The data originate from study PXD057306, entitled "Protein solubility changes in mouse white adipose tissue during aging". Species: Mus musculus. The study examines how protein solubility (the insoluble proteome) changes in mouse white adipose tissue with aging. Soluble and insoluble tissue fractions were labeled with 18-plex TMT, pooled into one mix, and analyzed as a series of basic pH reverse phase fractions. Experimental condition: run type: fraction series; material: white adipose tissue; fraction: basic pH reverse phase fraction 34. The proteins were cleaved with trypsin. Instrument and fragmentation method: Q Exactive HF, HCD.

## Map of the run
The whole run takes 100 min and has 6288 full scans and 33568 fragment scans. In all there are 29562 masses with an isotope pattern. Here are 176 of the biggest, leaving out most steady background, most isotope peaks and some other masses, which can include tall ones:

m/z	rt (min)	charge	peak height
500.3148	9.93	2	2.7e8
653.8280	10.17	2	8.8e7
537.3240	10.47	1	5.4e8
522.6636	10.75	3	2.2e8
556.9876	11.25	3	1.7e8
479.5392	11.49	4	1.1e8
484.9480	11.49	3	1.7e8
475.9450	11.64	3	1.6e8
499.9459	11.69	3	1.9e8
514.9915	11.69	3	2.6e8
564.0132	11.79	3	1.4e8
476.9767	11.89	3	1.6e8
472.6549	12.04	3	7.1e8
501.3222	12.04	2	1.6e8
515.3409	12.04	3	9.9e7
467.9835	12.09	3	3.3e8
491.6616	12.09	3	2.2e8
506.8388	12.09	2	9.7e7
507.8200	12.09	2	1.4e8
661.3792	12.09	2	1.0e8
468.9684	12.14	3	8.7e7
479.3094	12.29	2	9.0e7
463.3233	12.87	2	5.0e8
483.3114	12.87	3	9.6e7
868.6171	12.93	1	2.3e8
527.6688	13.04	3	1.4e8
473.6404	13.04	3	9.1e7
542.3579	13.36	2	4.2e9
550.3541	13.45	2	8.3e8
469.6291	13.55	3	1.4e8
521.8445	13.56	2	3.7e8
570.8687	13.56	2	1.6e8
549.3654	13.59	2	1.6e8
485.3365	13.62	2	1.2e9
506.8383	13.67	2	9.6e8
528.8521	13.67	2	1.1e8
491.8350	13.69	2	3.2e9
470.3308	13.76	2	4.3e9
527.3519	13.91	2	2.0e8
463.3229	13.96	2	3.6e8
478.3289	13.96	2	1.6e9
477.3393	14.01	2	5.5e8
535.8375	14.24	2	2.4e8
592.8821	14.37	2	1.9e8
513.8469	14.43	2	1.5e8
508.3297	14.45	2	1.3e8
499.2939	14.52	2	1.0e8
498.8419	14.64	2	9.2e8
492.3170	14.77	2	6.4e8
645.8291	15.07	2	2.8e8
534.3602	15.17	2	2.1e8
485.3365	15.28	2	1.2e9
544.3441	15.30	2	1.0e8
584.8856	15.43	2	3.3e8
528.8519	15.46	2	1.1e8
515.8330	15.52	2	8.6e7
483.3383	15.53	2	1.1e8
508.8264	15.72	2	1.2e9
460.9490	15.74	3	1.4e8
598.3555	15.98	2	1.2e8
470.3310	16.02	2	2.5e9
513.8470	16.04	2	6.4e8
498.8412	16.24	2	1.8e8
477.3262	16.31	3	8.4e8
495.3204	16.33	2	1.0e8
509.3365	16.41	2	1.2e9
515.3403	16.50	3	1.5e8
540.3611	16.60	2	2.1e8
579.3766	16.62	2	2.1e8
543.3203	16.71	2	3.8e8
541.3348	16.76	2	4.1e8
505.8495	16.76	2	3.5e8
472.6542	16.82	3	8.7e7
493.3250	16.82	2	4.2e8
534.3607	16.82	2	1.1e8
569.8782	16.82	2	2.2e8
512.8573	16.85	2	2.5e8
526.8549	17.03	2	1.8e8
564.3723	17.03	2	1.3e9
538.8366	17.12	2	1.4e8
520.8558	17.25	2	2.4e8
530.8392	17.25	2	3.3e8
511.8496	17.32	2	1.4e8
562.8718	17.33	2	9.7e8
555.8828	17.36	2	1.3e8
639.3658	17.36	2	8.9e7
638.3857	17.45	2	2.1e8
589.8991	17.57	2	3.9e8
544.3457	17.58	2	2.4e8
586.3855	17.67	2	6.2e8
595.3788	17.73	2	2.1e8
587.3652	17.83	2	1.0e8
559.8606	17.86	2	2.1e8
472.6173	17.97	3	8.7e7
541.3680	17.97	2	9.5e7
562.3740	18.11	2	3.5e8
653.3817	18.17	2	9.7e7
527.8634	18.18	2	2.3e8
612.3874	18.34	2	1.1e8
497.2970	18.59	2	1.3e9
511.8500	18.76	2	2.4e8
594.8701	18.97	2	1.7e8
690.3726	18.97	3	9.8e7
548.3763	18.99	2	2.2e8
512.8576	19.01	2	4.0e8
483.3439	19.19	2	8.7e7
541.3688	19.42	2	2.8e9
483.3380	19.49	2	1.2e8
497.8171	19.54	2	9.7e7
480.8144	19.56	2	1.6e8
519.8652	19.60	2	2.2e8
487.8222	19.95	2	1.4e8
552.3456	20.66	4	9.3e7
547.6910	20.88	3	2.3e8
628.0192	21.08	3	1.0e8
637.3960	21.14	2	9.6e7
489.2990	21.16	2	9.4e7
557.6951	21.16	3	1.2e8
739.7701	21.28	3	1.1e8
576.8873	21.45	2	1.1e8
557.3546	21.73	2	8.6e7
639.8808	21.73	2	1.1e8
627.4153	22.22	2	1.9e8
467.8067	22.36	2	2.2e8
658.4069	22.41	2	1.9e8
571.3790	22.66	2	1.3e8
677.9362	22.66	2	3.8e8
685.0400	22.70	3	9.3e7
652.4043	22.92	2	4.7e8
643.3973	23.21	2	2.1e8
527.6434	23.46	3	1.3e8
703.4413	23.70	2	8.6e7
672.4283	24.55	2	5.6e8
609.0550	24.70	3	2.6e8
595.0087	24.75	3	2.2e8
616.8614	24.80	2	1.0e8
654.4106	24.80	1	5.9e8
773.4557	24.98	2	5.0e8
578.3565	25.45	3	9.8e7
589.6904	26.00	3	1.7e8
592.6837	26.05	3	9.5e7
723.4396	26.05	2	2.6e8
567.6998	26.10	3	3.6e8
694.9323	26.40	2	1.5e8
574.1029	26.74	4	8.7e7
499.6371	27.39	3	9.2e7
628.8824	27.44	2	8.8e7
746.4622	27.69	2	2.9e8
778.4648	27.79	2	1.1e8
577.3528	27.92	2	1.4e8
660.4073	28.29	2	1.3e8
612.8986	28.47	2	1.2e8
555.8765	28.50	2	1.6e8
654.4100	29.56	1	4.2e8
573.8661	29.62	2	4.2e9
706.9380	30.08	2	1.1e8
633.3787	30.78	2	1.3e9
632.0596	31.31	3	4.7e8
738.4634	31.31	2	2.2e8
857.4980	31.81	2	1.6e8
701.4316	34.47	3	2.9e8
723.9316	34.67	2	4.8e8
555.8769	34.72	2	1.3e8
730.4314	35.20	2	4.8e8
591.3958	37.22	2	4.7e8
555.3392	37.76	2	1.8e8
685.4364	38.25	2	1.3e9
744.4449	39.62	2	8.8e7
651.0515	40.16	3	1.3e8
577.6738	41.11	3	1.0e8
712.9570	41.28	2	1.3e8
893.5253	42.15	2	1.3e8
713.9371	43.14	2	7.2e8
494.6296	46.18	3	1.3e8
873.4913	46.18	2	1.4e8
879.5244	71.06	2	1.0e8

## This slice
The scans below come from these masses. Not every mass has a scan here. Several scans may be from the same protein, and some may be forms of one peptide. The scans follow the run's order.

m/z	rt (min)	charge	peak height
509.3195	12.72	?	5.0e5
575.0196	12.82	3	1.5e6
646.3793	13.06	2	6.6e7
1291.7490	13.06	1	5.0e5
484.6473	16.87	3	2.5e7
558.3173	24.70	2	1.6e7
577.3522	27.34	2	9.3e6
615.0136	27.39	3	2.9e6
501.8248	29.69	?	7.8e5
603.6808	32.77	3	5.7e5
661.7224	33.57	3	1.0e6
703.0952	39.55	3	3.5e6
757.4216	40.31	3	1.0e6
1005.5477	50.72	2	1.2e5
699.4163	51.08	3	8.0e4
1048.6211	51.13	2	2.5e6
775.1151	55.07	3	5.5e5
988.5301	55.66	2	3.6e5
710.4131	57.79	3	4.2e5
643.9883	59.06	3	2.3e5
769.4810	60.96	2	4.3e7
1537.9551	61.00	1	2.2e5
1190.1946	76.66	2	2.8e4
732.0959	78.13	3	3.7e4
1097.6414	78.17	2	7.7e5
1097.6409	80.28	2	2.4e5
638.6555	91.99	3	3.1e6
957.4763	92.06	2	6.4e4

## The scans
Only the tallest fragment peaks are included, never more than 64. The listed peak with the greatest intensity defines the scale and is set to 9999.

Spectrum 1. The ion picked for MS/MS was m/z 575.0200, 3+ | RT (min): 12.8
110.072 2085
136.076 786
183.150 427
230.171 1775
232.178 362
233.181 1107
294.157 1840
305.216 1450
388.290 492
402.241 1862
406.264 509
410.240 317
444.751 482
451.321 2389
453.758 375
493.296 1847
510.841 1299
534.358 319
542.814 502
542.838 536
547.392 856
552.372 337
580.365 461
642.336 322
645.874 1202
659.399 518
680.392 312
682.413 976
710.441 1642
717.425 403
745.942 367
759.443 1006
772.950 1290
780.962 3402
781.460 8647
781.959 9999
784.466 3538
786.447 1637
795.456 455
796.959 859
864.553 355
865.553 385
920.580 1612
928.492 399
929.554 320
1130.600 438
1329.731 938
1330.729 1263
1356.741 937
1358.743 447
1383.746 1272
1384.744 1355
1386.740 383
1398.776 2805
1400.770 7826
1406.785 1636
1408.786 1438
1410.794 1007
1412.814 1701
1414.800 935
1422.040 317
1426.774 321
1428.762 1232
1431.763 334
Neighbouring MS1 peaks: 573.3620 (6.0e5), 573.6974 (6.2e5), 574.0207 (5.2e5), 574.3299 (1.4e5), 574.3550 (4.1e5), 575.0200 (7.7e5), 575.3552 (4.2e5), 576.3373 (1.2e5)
Assignments: 451.321 y1; 552.372 y2; 710.441 y4; 920.580 y6; 659.399 y10^2+; 406.264 b1; 493.296 b2; 402.241 b5^2+; 534.358 y2-18; 786.447 b5-17; 305.216 intact tag
Suggested sequence: [TMTpro]-TSPGRPLGTTK[TMTpro] (85%)
Protein: UPF0461 protein C5orf24 homolog (Q80X32)

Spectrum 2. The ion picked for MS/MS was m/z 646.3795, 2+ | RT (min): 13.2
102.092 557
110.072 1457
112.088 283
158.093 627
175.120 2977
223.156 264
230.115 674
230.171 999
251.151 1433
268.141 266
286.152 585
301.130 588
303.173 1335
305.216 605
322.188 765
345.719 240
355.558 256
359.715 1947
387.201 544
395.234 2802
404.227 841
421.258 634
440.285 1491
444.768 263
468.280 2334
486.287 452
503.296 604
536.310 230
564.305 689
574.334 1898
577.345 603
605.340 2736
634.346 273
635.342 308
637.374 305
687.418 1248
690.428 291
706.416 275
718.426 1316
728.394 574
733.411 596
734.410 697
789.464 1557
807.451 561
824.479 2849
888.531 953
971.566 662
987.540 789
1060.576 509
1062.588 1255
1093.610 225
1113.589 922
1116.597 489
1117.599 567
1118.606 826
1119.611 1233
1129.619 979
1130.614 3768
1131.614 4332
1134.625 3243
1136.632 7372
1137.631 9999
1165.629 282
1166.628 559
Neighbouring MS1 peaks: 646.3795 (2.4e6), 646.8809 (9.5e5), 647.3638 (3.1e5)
Assignments: 175.120 y1; 404.227 y3; 503.296 y4; 574.334 y5; 687.418 y6; 824.479 y7; 468.280 b1; 605.340 b2; 718.426 b3; 789.464 b4; 395.234 b4^2+; 888.531 b5; 444.768 b5^2+; 158.093 y1-17; 286.152 y2-17; 387.201 y3-17; 807.451 y7-17; 971.566 b6-18; 486.287 b6-18^2+; 440.285 a1; 577.345 a2; 690.428 a3; 637.374 p-18^2+; 322.188 internal-HLA; 421.258 internal-HLAV; 110.072 immonium H; 112.088 immonium R-17; 305.216 intact tag
Suggested sequence: [TMTpro]-YHLAVTQR (99%)
Protein: Amine oxidase [copper-containing] 3 (Aoc3, O70423)

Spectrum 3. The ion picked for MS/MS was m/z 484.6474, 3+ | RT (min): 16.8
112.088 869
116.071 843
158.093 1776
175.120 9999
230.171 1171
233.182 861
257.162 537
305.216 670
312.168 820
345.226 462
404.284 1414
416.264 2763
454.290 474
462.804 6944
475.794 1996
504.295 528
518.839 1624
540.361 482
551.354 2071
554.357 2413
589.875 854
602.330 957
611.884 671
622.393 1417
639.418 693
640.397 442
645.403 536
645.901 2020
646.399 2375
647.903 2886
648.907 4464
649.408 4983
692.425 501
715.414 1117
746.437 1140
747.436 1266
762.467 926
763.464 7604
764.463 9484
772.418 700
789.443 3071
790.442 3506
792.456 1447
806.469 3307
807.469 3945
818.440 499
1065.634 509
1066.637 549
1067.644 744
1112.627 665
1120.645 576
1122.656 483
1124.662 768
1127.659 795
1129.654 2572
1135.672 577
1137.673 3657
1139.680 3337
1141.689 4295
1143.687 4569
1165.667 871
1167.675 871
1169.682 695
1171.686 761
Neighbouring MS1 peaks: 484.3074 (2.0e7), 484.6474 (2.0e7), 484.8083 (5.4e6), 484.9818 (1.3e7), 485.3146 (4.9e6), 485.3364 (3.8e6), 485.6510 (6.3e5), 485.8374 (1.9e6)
Assignments: 175.120 y1; 345.226 y3; 416.264 y4; 602.330 y6; 715.414 y7; 518.839 b4^2+; 554.357 b5^2+; 589.875 b6^2+; 158.093 y1-17; 257.162 y2-17; 112.088 immonium R-17; 305.216 intact tag
Suggested sequence: [TMTpro]-K[TMTpro]LGEAAVR (99%)
Protein: Methylcrotonoyl-CoA carboxylase subunit alpha, mitochondrial (Mccc1, Q99MR8)

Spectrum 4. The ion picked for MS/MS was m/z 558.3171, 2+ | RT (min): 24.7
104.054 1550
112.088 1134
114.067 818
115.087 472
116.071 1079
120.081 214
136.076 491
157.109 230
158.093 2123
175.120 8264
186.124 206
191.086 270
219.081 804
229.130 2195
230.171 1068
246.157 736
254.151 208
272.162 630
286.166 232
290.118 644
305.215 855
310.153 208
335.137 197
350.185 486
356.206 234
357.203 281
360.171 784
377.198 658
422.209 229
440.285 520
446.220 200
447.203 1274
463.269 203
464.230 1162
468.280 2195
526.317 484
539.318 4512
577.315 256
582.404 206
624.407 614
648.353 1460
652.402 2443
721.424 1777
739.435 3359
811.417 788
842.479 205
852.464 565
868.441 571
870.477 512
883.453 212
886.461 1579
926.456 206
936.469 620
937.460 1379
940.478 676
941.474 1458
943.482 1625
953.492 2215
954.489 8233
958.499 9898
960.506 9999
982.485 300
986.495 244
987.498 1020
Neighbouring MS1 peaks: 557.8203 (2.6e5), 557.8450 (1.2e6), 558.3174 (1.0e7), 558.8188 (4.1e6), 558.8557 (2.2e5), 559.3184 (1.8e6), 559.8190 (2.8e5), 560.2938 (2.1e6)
Assignments: 175.120 y1; 246.157 y2; 377.198 y3; 464.230 y4; 577.315 y5; 648.353 y6; 468.280 b1; 539.318 b2; 652.402 b3; 739.435 b4; 870.477 b5; 157.109 y1-18; 158.093 y1-17; 229.130 y2-17; 360.171 y3-17; 446.220 y4-18; 447.203 y4-17; 721.424 b4-18; 852.464 b5-18; 440.285 a1; 624.407 a3; 842.479 a5; 191.086 internal-SM-28; 219.081 internal-SM; 254.151 internal-AIS-18; 272.162 internal-AIS; 290.118 internal-SMA; 104.054 immonium M; 112.088 immonium R-17; 136.076 immonium Y; 305.215 intact tag
Suggested sequence: [TMTpro]-YAISMAR (99%)
Protein: Plastin-2 (Lcp1, Q61233)

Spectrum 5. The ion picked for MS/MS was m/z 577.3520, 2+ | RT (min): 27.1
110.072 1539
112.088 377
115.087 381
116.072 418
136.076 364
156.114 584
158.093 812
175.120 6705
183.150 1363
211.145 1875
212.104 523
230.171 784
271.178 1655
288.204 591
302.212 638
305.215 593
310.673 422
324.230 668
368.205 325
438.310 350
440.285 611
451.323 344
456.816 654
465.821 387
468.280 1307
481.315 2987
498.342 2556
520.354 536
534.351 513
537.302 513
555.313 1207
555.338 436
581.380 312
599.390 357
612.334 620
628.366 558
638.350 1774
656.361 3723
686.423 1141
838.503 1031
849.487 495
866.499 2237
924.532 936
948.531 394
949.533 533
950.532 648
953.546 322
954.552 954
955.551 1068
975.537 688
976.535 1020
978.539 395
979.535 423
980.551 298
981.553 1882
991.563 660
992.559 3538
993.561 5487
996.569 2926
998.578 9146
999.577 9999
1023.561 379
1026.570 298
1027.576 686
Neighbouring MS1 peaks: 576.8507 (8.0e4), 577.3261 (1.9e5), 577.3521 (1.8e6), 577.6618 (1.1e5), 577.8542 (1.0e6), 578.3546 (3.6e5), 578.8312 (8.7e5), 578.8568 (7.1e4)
Assignments: 175.120 y1; 288.204 y2; 498.342 y4; 599.390 y5; 686.423 y6; 468.280 b1; 555.313 b2; 656.361 b3; 866.499 b5; 158.093 y1-17; 271.178 y2-17; 481.315 y4-17; 581.380 y5-18; 537.302 b2-18; 638.350 b3-18; 440.285 a1; 628.366 a3; 838.503 a5; 324.230 internal-PLI; 112.088 immonium R-17; 136.076 immonium Y; 305.215 intact tag
Suggested sequence: [TMTpro]-YSTPLIR (98%)
Protein: Amine oxidase [copper-containing] 3 (Aoc3, O70423)

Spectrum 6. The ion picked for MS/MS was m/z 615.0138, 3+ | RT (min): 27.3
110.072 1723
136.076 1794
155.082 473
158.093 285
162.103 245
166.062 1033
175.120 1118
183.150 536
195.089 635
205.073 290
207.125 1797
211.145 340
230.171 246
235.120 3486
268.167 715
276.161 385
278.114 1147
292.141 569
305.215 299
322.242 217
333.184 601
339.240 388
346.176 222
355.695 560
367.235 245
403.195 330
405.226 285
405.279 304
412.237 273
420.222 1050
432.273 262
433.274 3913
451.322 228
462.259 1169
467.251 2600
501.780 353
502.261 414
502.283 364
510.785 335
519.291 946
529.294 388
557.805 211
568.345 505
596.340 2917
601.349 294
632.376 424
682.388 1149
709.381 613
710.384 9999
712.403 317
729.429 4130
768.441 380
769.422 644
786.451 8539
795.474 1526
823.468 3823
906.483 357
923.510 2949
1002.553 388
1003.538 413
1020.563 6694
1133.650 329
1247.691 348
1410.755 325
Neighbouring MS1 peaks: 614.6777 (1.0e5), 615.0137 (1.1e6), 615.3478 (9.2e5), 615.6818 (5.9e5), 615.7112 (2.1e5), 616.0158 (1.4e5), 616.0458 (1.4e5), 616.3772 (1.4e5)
Assignments: 175.120 y1; 420.222 y4; 519.291 y5; 632.376 y6; 729.429 y7; 786.451 y8; 923.510 y9; 462.259 y9^2+; 1020.563 y10; 510.785 y10^2+; 1133.650 y11; 1247.691 y12; 1410.755 y13; 433.274 b1; 596.340 b2; 710.384 b3; 823.468 b4; 529.294 b6^2+; 557.805 b7^2+; 712.403 b10^2+; 158.093 y1-17; 346.176 y3-17; 403.195 y4-17; 502.261 y5-17; 768.441 y8-18; 769.422 y8-17; 906.483 y9-17; 1002.553 y10-18; 1003.538 y10-17; 501.780 y10-18^2+; 405.279 a1; 568.345 a2; 682.388 a3; 795.474 a4; 155.082 internal-GP; 183.150 internal-IP-28; 195.089 internal-HG; 207.125 internal-PH-28; 211.145 internal-IP; 235.120 internal-PH; 268.167 internal-GPI; 278.114 internal-YN; 292.141 internal-PHG; 367.235 internal-GPIV; 405.226 internal-IPHG; 502.283 internal-PHGPI; 601.349 internal-PHGPIV; 110.072 immonium H; 136.076 immonium Y; 305.215 intact tag
Suggested sequence: [TMTpro]-QYNIPHGPIVGSTR (99%)
Protein: Emerin (Emd, O08579)

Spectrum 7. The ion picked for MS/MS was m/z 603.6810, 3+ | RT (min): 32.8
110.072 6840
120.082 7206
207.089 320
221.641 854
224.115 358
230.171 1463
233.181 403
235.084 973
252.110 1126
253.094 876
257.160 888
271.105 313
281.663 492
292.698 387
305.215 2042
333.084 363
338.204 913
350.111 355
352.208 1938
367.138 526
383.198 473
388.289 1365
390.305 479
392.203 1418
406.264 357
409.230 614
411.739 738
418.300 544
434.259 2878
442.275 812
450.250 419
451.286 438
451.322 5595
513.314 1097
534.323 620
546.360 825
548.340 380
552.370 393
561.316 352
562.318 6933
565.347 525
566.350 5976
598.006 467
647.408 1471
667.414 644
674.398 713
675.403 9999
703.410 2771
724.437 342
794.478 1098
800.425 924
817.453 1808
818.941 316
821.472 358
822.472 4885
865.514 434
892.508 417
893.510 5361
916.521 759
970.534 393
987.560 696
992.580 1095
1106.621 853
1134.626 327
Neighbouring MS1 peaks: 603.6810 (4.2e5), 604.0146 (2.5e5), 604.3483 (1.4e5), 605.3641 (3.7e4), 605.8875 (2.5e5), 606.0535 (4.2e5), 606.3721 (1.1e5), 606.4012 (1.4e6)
Assignments: 451.322 y1; 566.350 y2; 703.410 y3; 352.208 y3^2+; 817.453 y4; 409.230 y4^2+; 916.521 y5; 987.560 y6; 1134.626 y7; 434.259 b1; 562.318 b2; 675.403 b3; 822.472 b4; 893.510 b5; 992.580 b6; 1106.621 b7; 548.340 y2-18; 800.425 y4-17; 450.250 y5-17^2+; 970.534 y6-17; 406.264 a1; 534.323 a2; 647.408 a3; 794.478 a4; 865.514 a5; 598.006 p-17^3+; 224.115 internal-NH-28; 252.110 internal-NH; 253.094 internal-HD; 367.138 internal-NHD; 110.072 immonium H; 120.082 immonium F; 305.215 intact tag
Suggested sequence: [TMTpro]-EQLFAVNHDK[TMTpro] (99%)
Protein: Presequence protease, mitochondrial (Pitrm1, Q8K411)

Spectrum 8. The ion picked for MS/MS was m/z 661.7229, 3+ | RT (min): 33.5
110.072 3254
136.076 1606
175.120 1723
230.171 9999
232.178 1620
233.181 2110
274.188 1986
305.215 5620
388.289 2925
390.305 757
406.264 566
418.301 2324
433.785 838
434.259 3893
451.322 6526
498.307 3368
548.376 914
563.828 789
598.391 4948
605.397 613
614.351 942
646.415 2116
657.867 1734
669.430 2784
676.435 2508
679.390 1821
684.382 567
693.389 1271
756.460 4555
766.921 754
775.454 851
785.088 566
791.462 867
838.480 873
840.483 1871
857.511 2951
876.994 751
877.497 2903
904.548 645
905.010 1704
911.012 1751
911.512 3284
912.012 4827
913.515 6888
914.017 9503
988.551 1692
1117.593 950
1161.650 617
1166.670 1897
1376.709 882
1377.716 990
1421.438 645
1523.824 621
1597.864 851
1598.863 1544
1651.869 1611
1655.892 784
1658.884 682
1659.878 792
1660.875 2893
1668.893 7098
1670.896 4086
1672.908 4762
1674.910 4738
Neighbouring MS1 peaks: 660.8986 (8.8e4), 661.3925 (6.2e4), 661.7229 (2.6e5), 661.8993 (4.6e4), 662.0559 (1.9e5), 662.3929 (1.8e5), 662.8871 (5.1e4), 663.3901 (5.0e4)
Assignments: 451.322 y1; 598.391 y2; 669.430 y3; 756.460 y4; 857.511 y5; 988.551 y6; 1117.593 y7; 775.454 y8^2+; 434.259 b1; 433.785 b2^2+; 498.307 b3^2+; 563.828 b4^2+; 614.351 b5^2+; 657.867 b6^2+; 693.389 b7^2+; 766.921 b8^2+; 840.483 y5-17; 684.382 b7-18^2+; 406.264 a1; 305.215 intact tag
Suggested sequence: [TMTpro]-EK[TMTpro]EMTSAFK[TMTpro] (99%)
Protein: Methylcrotonoyl-CoA carboxylase subunit alpha, mitochondrial (Mccc1, Q99MR8)

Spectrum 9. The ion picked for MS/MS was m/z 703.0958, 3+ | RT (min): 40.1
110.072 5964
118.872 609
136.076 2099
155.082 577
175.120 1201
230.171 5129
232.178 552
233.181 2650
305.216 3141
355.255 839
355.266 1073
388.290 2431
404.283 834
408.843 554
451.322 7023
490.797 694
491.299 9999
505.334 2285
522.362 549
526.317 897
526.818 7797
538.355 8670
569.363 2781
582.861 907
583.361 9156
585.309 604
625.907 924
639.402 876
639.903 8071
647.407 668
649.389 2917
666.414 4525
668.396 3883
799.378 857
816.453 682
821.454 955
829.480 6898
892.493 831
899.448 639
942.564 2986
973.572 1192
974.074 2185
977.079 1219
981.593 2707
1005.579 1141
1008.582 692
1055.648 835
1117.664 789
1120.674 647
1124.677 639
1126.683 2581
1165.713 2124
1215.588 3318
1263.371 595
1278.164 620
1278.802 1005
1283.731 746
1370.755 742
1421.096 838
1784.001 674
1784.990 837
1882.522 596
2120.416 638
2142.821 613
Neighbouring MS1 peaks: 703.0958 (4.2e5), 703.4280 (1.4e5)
Assignments: 451.322 y1; 538.355 y2; 666.414 y3; 829.480 y4; 942.564 y5; 1055.648 y6; 1126.683 y7; 1370.755 y9; 981.593 b3; 491.299 b3^2+; 526.818 b4^2+; 1165.713 b5; 583.361 b5^2+; 1278.802 b6; 639.903 b6^2+; 649.389 y3-17; 136.076 immonium Y; 305.216 intact tag
Suggested sequence: [TMTpro]-K[TMTpro]EDALLYQSK[TMTpro] (99%)
Protein: Emerin (Emd, O08579)

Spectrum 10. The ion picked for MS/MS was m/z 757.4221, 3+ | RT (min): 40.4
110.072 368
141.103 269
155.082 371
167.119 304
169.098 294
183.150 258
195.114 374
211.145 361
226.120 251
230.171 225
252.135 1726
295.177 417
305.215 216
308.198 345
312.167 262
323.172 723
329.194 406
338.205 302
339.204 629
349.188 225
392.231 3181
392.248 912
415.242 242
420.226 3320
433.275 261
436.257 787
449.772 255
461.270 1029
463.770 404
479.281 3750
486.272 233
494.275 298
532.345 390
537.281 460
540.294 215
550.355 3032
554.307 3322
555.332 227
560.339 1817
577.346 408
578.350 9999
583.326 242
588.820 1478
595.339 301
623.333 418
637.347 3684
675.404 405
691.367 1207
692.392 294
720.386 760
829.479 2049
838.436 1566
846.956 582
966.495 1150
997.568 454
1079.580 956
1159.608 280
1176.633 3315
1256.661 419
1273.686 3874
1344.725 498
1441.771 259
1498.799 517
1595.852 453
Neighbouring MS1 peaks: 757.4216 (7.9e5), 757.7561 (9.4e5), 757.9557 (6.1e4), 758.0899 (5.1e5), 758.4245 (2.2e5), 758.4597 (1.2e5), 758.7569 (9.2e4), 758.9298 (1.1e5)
Assignments: 329.194 y3; 554.307 y5; 691.367 y6; 838.436 y7; 966.495 y8; 1079.580 y9; 540.294 y9^2+; 1176.633 y10; 588.820 y10^2+; 1273.686 y11; 637.347 y11^2+; 1344.725 y12; 1441.771 y13; 1498.799 y14; 1595.852 y15; 846.956 y16^2+; 392.248 b1; 479.281 b2; 578.350 b3; 675.404 b4; 829.479 b6; 997.568 b8; 312.167 y3-17; 537.281 y5-17; 1159.608 y10-17; 1256.661 y11-17; 461.270 b2-18; 560.339 b3-18; 550.355 a3; 141.103 internal-PA-28; 155.082 internal-PG; 167.119 internal-PP-28; 169.098 internal-PA; 183.150 internal-PL-28; 195.114 internal-PP; 211.145 internal-PL; 226.120 internal-PQ; 252.135 internal-PPG; 308.198 internal-PPL; 323.172 internal-PGPA; 339.204 internal-PLQ; 349.188 internal-PPGP; 420.226 internal-PPGPA; 436.257 internal-PPLQ; 486.272 internal-PLQF; 583.326 internal-PPLQF; 623.333 internal-PLQFH; 720.386 internal-PPLQFH; 110.072 immonium H; 305.215 intact tag
Suggested sequence: [TMTpro]-SSVPPGPAPPLQFHPQGPR (99%)
Protein: Amine oxidase [copper-containing] 3 (Aoc3, O70423)

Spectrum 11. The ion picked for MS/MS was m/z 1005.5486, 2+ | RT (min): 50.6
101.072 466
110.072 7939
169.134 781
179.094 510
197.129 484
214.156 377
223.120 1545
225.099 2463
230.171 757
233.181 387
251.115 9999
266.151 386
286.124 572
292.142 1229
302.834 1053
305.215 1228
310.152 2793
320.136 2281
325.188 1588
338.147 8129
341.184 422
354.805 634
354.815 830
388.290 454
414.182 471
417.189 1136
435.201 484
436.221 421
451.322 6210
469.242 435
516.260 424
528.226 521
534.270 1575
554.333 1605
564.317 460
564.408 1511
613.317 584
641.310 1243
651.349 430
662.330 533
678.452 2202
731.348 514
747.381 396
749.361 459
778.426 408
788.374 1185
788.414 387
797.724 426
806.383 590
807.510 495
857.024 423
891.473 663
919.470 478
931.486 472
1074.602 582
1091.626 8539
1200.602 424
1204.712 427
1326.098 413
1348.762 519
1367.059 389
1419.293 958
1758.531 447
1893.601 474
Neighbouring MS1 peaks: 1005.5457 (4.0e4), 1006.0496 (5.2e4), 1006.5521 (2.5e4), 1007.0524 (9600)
Assignments: 451.322 y1; 564.408 y2; 678.452 y3; 1091.626 y7; 1204.712 y8; 1348.762 y10; 251.115 b2; 338.147 b3; 435.201 b4; 534.270 b5; 662.330 b6; 749.361 b7; 806.383 b8; 919.470 b9; 1074.602 y7-17; 320.136 b3-18; 417.189 b4-18; 516.260 b5-18; 731.348 b7-18; 788.374 b8-18; 223.120 a2; 310.152 a3; 891.473 a9; 169.134 internal-PV-28; 197.129 internal-PV; 225.099 internal-HS; 286.124 internal-PGM; 325.188 internal-PVQ; 414.182 internal-PGMQ; 469.242 internal-PVQSG; 528.226 internal-PGMQN; 641.310 internal-PGMQNL; 101.072 immonium Q; 110.072 immonium H; 305.215 intact tag
Suggested sequence: [Acetyl]-AHSPVQSGLPGMQNLK[TMTpro] (99%)
Protein: Serine/threonine-protein kinase 24 (Stk24, Q99KH8)

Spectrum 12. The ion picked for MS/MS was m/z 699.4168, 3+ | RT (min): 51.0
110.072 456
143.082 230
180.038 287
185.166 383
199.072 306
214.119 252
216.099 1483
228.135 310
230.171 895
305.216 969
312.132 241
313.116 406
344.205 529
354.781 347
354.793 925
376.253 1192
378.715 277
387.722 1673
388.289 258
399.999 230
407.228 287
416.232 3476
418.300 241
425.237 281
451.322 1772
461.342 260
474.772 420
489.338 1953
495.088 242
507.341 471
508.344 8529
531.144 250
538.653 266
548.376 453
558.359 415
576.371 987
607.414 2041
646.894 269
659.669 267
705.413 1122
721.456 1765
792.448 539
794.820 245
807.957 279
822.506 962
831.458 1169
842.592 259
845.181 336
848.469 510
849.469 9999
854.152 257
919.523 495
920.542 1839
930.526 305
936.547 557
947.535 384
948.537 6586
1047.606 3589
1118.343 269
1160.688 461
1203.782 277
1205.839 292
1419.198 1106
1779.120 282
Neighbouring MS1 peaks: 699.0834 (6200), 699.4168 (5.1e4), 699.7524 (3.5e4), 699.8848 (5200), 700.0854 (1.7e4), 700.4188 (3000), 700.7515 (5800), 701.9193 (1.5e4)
Assignments: 451.322 y1; 508.344 y2; 607.414 y3; 721.456 y4; 822.506 y5; 936.547 y6; 376.253 b1; 489.338 b2; 576.371 b3; 705.413 b4; 792.448 b5; 849.469 b6; 948.537 b7; 1047.606 b8; 1160.688 b9; 919.523 y6-17; 558.359 b3-18; 831.458 b6-18; 930.526 b7-18; 461.342 a2; 548.376 a3; 920.542 a7; 214.119 internal-NV; 216.099 internal-NT; 228.135 internal-IN; 305.216 intact tag
Suggested sequence: [TMTpro]-AISESGVVINTNVGK[TMTpro] (99%)
Protein: Carboxylesterase 1C (Ces1c, P23953)

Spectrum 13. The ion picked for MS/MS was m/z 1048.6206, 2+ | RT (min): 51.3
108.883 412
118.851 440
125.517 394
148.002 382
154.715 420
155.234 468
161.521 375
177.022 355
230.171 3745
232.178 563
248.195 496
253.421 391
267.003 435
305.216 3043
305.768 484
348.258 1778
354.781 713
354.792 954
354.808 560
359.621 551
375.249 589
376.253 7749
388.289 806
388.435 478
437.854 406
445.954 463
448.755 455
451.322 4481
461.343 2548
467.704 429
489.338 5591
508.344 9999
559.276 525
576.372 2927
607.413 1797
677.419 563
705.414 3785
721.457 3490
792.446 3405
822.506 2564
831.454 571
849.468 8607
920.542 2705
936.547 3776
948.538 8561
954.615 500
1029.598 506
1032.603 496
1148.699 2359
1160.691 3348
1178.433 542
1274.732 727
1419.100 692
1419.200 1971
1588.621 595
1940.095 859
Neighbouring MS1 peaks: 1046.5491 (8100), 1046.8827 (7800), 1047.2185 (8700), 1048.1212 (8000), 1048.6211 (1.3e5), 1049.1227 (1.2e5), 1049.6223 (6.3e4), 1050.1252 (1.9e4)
The same neutral mass as scan 12, in a different charge state and at about the same time. Recurring here: scan 12's b7, b9, y1, y2, y3, y4, y5 and y6.
Assignments: 451.322 y1; 508.344 y2; 607.413 y3; 721.457 y4; 822.506 y5; 936.547 y6; 1148.699 y8; 376.253 b1; 489.338 b2; 576.372 b3; 705.414 b4; 792.446 b5; 849.468 b6; 948.538 b7; 1160.691 b9; 1274.732 b10; 1032.603 y7-17; 831.454 b6-18; 1029.598 b8-18; 348.258 a1; 461.343 a2; 677.419 a4; 920.542 a7; 305.216 intact tag
Suggested sequence: [TMTpro]-AISESGVVINTNVGK[TMTpro] (99%)
Protein: Carboxylesterase 1C (Ces1c, P23953)

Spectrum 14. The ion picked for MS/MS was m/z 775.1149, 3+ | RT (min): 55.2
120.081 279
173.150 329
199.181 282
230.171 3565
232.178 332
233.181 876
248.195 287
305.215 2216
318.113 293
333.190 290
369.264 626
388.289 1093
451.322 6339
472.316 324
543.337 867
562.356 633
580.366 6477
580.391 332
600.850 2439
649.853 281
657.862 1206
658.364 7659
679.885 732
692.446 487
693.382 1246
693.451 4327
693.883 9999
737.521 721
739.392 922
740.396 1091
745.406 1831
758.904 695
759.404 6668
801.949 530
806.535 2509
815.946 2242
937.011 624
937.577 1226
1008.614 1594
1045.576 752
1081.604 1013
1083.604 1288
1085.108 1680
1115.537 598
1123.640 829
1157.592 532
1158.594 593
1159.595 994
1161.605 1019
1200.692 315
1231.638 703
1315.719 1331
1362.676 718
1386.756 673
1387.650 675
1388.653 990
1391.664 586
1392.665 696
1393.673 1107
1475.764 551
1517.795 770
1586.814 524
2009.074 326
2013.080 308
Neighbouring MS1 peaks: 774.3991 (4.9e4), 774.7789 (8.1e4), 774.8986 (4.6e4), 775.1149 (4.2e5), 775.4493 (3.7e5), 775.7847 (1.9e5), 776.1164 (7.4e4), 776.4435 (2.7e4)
Assignments: 451.322 y1; 580.366 y2; 693.451 y3; 806.535 y4; 937.577 y5; 1008.614 y6; 1123.640 y7; 1586.814 y11; 737.521 b1; 369.264 b1^2+; 543.337 b4^2+; 1200.692 b5; 600.850 b5^2+; 1315.719 b6; 658.364 b6^2+; 1386.756 b7; 693.883 b7^2+; 1517.795 b8; 759.404 b8^2+; 815.946 b9^2+; 937.011 b11^2+; 562.356 y2-18; 649.853 b6-17^2+; 318.113 internal-DAM; 120.081 immonium F; 305.215 intact tag
Suggested sequence: [TMTpro]-K[TMTpro]SFNDDAMLIEK[TMTpro] (99%)
Protein: Methylcrotonoyl-CoA carboxylase subunit alpha, mitochondrial (Mccc1, Q99MR8)

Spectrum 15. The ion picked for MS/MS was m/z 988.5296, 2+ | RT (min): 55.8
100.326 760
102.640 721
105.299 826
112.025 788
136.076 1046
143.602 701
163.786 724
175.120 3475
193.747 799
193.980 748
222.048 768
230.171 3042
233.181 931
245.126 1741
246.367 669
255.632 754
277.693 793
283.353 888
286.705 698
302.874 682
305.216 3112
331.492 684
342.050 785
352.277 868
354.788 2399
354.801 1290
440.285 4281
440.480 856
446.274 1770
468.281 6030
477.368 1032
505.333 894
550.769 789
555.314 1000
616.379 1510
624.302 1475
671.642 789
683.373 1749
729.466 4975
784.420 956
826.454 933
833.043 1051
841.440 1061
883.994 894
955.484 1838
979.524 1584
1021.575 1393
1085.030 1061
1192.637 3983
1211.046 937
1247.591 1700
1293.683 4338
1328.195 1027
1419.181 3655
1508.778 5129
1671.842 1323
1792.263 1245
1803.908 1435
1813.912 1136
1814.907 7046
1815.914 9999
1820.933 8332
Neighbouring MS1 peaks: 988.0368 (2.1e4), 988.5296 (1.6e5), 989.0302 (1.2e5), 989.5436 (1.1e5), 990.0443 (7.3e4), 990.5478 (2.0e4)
Assignments: 175.120 y1; 446.274 y4; 616.379 y6; 729.466 y7; 1021.575 y9; 1192.637 y11; 1293.683 y12; 1508.778 y14; 468.281 b1; 555.314 b2; 683.373 b3; 784.420 b4; 841.440 b5; 955.484 b6; 1247.591 b8; 245.126 y2-17; 440.285 a1; 979.524 p-18^2+; 136.076 immonium Y; 305.216 intact tag
Suggested sequence: [TMTpro]-YSQTGNYELAVALSR (99%)
Protein: Dolichyl-diphosphooligosaccharide--protein glycosyltransferase 48 kDa subunit (Ddost, O54734)

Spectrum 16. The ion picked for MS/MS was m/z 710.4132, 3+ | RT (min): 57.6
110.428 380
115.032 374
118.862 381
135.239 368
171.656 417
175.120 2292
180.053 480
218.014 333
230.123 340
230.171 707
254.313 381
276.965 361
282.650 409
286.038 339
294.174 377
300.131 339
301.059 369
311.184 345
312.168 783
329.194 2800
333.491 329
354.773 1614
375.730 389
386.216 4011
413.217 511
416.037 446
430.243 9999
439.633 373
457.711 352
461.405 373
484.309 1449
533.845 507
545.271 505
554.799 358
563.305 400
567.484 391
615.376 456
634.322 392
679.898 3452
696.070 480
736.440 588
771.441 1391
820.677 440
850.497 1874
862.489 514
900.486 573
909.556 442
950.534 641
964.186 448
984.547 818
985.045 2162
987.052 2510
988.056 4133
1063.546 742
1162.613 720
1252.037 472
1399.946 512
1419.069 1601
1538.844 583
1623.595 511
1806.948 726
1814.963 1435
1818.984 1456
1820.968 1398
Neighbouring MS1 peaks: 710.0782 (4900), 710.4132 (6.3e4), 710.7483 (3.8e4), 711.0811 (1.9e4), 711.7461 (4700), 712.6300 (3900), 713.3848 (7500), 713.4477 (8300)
Assignments: 175.120 y1; 329.194 y3; 430.243 y4; 545.271 y5; 771.441 y7; 900.486 y8; 1063.546 y9; 1162.613 y10; 862.489 y12^2+; 484.309 b3^2+; 533.845 b4^2+; 615.376 b5^2+; 679.898 b6^2+; 736.440 b7^2+; 850.497 b9^2+; 311.184 y3-18; 312.168 y3-17; 413.217 y4-17
Suggested sequence: [TMTpro]-TK[TMTpro]EVYELLDTPGR (99%)
Protein: Bifunctional phosphoribosylaminoimidazole carboxylase/phosphoribosylaminoimidazole succinocarboxamide synthetase (Paics, Q9DCL9)

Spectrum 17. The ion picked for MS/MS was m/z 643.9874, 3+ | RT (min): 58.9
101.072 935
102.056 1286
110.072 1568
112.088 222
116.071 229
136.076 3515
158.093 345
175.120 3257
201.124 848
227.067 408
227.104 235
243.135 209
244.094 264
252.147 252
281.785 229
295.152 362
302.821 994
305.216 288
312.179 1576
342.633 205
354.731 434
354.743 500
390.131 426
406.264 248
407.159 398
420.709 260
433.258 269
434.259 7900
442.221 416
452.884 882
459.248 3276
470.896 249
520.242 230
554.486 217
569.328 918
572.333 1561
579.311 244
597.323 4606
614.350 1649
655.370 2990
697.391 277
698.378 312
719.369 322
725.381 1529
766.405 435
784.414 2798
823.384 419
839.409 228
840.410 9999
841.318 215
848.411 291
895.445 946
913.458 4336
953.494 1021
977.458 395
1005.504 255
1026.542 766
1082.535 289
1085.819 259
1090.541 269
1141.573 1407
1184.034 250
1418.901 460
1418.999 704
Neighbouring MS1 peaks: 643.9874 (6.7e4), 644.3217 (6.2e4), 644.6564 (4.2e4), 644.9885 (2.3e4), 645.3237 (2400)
Assignments: 175.120 y1; 312.179 y2; 459.248 y3; 572.333 y4; 719.369 y5; 848.411 y6; 977.458 y7; 1090.541 y8; 434.259 b1; 597.323 b2; 725.381 b3; 840.410 b4; 953.494 b5; 1082.535 b6; 158.093 y1-17; 295.152 y2-17; 442.221 y3-17; 655.370 y5-64; 784.414 y6-64; 913.458 y7-64; 1026.542 y8-64; 1141.573 y9-64; 579.311 b2-18; 823.384 b4-17; 406.264 a1; 569.328 a2; 697.391 a3; 243.135 internal-IE; 244.094 internal-QD; 407.159 internal-YQD; 520.242 internal-YQDI; 101.072 immonium Q; 102.056 immonium E; 110.072 immonium H; 112.088 immonium R-17; 136.076 immonium Y; 305.216 intact tag
Suggested sequence: [TMTpro]-EYQDIEEM[Oxidation]IFHR (99%)
Protein: Amine oxidase [copper-containing] 3 (Aoc3, O70423)

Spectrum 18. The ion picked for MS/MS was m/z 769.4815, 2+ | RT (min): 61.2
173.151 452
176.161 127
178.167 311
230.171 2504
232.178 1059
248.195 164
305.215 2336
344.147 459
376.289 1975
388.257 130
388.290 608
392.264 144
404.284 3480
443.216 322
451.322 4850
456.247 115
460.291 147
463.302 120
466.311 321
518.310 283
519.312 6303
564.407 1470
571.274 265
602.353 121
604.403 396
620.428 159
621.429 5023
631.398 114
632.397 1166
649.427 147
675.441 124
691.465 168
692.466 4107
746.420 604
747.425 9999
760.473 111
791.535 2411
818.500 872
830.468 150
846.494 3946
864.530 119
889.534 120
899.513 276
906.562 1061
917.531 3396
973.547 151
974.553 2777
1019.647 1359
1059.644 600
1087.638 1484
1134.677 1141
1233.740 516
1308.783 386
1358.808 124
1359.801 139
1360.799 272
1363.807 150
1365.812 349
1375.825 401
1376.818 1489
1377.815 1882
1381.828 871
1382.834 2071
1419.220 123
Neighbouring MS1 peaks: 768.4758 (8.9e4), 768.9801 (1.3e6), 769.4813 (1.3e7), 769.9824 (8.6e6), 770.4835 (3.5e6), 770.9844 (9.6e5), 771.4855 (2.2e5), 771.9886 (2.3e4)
Assignments: 451.322 y1; 564.407 y2; 621.429 y3; 692.466 y4; 791.535 y5; 906.562 y6; 1019.647 y7; 1134.677 y8; 404.284 b1; 519.312 b2; 632.397 b3; 747.425 b4; 846.494 b5; 917.531 b6; 974.553 b7; 1087.638 b8; 675.441 y4-17; 889.534 y6-17; 899.513 b6-18; 376.289 a1; 604.403 a3; 818.500 a5; 1059.644 a8; 760.473 p-18^2+; 344.147 internal-DLD; 443.216 internal-DLDV; 305.215 intact tag
Suggested sequence: [TMTpro]-VDLDVAGLK[TMTpro] (99%)
Protein: Amine oxidase [copper-containing] 3 (Aoc3, O70423)

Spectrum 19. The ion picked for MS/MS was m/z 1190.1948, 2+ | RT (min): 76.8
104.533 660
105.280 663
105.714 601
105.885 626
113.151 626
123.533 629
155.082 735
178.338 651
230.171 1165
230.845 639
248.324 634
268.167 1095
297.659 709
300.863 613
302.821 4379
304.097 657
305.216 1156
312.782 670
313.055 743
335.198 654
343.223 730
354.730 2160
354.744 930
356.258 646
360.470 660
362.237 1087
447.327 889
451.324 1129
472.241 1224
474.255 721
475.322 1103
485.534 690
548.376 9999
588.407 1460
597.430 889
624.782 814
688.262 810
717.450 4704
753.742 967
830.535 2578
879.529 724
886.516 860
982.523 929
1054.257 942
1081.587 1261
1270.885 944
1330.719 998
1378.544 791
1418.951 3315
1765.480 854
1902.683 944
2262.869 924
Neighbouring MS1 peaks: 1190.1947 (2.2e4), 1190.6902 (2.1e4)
Assignments: 451.324 y1; 548.376 y2; 362.237 b1; 475.322 b2; 588.407 b3; 717.450 b4; 830.535 b5; 1330.719 b10-18; 447.327 a2; 305.216 intact tag
Suggested sequence: [TMTpro]-GILEINETSSVLEAAPK[TMTpro] (85%)
Protein: Interferon-activable protein 205-A (Ifi205a, Q8CGE8) (or a close relative)

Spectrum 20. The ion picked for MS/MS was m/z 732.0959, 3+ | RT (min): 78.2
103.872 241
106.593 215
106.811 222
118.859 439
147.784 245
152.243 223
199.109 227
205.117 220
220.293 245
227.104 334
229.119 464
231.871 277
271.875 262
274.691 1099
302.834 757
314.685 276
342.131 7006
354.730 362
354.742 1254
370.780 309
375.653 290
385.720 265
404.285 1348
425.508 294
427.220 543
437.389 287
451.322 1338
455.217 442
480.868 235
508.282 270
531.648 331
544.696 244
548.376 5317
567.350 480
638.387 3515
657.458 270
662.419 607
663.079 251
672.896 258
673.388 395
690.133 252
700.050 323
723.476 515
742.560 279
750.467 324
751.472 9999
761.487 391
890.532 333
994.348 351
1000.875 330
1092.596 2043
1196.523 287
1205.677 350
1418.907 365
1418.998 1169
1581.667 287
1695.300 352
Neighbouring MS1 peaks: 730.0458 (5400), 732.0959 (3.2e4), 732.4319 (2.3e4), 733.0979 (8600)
Assignments: 451.322 y1; 548.376 y2; 274.691 y2^2+; 662.419 y3; 761.487 y4; 890.532 y5; 404.285 b1; 567.350 b2; 638.387 b3; 751.472 b4; 1092.596 b7; 1205.677 b8; 723.476 a4; 199.109 internal-PE-28; 227.104 internal-PE; 229.119 internal-DL; 342.131 internal-PED; 455.217 internal-LPED
Suggested sequence: [TMTpro]-VYALPEDLVEVNPK[TMTpro] (99%)
Protein: Plastin-2 (Lcp1, Q61233)

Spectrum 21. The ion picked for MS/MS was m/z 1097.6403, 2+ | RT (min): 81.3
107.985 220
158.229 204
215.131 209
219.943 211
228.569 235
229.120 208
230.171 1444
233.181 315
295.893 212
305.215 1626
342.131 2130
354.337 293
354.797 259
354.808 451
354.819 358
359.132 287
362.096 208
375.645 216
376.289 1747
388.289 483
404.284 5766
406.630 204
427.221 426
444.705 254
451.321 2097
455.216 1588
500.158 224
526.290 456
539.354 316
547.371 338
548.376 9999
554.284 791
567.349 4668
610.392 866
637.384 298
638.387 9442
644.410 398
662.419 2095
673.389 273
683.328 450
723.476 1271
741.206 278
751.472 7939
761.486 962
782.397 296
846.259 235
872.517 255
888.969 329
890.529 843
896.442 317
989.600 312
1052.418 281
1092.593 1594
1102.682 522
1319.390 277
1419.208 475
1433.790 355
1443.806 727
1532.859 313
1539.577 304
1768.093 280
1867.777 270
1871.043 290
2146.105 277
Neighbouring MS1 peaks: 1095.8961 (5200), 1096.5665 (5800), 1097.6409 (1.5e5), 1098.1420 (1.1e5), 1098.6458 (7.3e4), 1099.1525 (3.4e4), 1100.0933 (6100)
The same neutral mass as scan 20, in a different charge state, but 3 min later. Recurring here: that scan's b3, b4, b7, y1, y2, y3, y4 and y5.
Assignments: 451.321 y1; 548.376 y2; 662.419 y3; 761.486 y4; 890.529 y5; 989.600 y6; 1102.682 y7; 1443.806 y10; 404.284 b1; 567.349 b2; 638.387 b3; 751.472 b4; 1092.593 b7; 1433.790 b10; 1532.859 b11; 644.410 y3-18; 872.517 y5-18; 376.289 a1; 539.354 a2; 610.392 a3; 723.476 a4; 229.120 internal-DL; 342.131 internal-PED; 455.216 internal-LPED; 554.284 internal-PEDLV; 683.328 internal-PEDLVE; 305.215 intact tag
Suggested sequence: [TMTpro]-VYALPEDLVEVNPK[TMTpro] (99%)
Protein: Plastin-2 (Lcp1, Q61233)

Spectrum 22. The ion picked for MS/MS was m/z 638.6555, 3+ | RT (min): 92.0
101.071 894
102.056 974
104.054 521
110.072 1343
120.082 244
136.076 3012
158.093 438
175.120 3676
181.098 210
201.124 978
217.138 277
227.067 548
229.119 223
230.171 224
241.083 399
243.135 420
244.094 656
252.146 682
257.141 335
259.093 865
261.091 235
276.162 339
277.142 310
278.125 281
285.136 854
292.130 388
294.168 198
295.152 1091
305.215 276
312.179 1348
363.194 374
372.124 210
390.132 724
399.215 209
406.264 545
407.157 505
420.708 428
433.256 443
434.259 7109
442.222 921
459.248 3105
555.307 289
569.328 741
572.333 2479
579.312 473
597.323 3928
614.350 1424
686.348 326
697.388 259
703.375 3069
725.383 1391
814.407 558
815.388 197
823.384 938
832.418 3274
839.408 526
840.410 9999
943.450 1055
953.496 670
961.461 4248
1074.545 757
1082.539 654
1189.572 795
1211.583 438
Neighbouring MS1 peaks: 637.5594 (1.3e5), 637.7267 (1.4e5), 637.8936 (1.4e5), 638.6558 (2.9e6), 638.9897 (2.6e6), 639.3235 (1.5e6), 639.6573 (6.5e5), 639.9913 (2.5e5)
Against scan 17, this peptide measures about 16.00 Da lighter. Recurring here: scan 17's b3, b4, b5, b6, y1, y2, y3 and y4. Moved by the same mass: that scan's y5 to 703.375, y6 to 832.418, y7 to 961.461, y8 to 1074.545.
Assignments: 175.120 y1; 312.179 y2; 459.248 y3; 572.333 y4; 703.375 y5; 832.418 y6; 961.461 y7; 1074.545 y8; 1189.572 y9; 434.259 b1; 597.323 b2; 725.383 b3; 840.410 b4; 953.496 b5; 1082.539 b6; 1211.583 b7; 158.093 y1-17; 294.168 y2-18; 295.152 y2-17; 442.222 y3-17; 555.307 y4-17; 686.348 y5-17; 814.407 y6-18; 815.388 y6-17; 943.450 y7-18; 579.312 b2-18; 823.384 b4-17; 406.264 a1; 569.328 a2; 697.388 a3; 201.124 internal-DI-28; 229.119 internal-DI; 241.083 internal-EE-18; 243.135 internal-IE; 244.094 internal-QD; 257.141 internal-FH-28; 259.093 internal-EE; 261.091 internal-EM; 285.136 internal-FH; 292.130 internal-YQ; 372.124 internal-EEM-18; 390.132 internal-EEM; 407.157 internal-YQD; 101.071 immonium Q; 102.056 immonium E; 104.054 immonium M; 110.072 immonium H; 120.082 immonium F; 136.076 immonium Y; 305.215 intact tag
Suggested sequence: [TMTpro]-EYQDIEEMIFHR (99%)
Protein: Amine oxidase [copper-containing] 3 (Aoc3, O70423)

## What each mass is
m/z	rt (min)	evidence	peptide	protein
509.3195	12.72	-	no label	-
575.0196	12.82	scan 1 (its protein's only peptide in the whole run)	[TMTpro]-TSPGRPLGTTK[TMTpro]	UPF0461 protein C5orf24 homolog (Q80X32) (rests on one peptide)
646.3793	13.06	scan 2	[TMTpro]-YHLAVTQR	Aoc3
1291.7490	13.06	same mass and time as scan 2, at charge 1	[TMTpro]-YHLAVTQR	Aoc3
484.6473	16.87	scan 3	[TMTpro]-K[TMTpro]LGEAAVR	Mccc1
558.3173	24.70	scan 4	[TMTpro]-YAISMAR	Lcp1
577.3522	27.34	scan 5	[TMTpro]-YSTPLIR	Aoc3
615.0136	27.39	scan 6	[TMTpro]-QYNIPHGPIVGSTR	Emd
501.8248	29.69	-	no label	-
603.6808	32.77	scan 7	[TMTpro]-EQLFAVNHDK[TMTpro]	Pitrm1
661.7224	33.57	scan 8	[TMTpro]-EK[TMTpro]EMTSAFK[TMTpro]	Mccc1
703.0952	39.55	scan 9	[TMTpro]-K[TMTpro]EDALLYQSK[TMTpro]	Emd
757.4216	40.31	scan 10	[TMTpro]-SSVPPGPAPPLQFHPQGPR	Aoc3
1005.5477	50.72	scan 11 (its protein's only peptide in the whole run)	[Acetyl]-AHSPVQSGLPGMQNLK[TMTpro]	Stk24 (rests on one peptide)
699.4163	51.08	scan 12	[TMTpro]-AISESGVVINTNVGK[TMTpro]	Ces1c
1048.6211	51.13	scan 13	[TMTpro]-AISESGVVINTNVGK[TMTpro]	Ces1c
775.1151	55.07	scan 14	[TMTpro]-K[TMTpro]SFNDDAMLIEK[TMTpro]	Mccc1
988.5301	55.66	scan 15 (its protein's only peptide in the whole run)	[TMTpro]-YSQTGNYELAVALSR	Ddost (rests on one peptide)
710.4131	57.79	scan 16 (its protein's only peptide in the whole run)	[TMTpro]-TK[TMTpro]EVYELLDTPGR	Paics (rests on one peptide)
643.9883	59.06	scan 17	[TMTpro]-EYQDIEEM[Oxidation]IFHR	Aoc3
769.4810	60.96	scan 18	[TMTpro]-VDLDVAGLK[TMTpro]	Aoc3
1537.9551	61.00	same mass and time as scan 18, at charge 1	[TMTpro]-VDLDVAGLK[TMTpro]	Aoc3
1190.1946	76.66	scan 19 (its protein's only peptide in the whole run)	[TMTpro]-GILEINETSSVLEAAPK[TMTpro]	Ifi205a (or a close relative) (rests on one peptide)
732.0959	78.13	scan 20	[TMTpro]-VYALPEDLVEVNPK[TMTpro]	Lcp1
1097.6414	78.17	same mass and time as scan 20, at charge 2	[TMTpro]-VYALPEDLVEVNPK[TMTpro]	Lcp1
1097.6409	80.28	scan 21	[TMTpro]-VYALPEDLVEVNPK[TMTpro]	Lcp1
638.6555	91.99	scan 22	[TMTpro]-EYQDIEEMIFHR	Aoc3
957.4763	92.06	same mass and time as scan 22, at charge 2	[TMTpro]-EYQDIEEMIFHR	Aoc3

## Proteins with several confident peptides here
- Scans 2, 5, 10, 17, 18 and 22: 5 peptides of Amine oxidase [copper-containing] 3 (Aoc3, O70423). These scans cover residues 175-186, 304-322, 394-400, 528-536 and 630-637 of its 765 residues.
- Scans 3, 8 and 14: 3 peptides of Methylcrotonoyl-CoA carboxylase subunit alpha, mitochondrial (Mccc1, Q99MR8). These scans cover residues 233-244, 297-304 and 515-523 of its 717 residues.
- Scans 4, 20 and 21: 2 peptides of Plastin-2 (Lcp1, Q61233). These scans cover residues 585-591 and 597-610 of its 627 residues.
- Scans 6 and 9: 2 peptides of Emerin (Emd, O08579). These scans cover residues 18-31 and 80-89 of its 259 residues.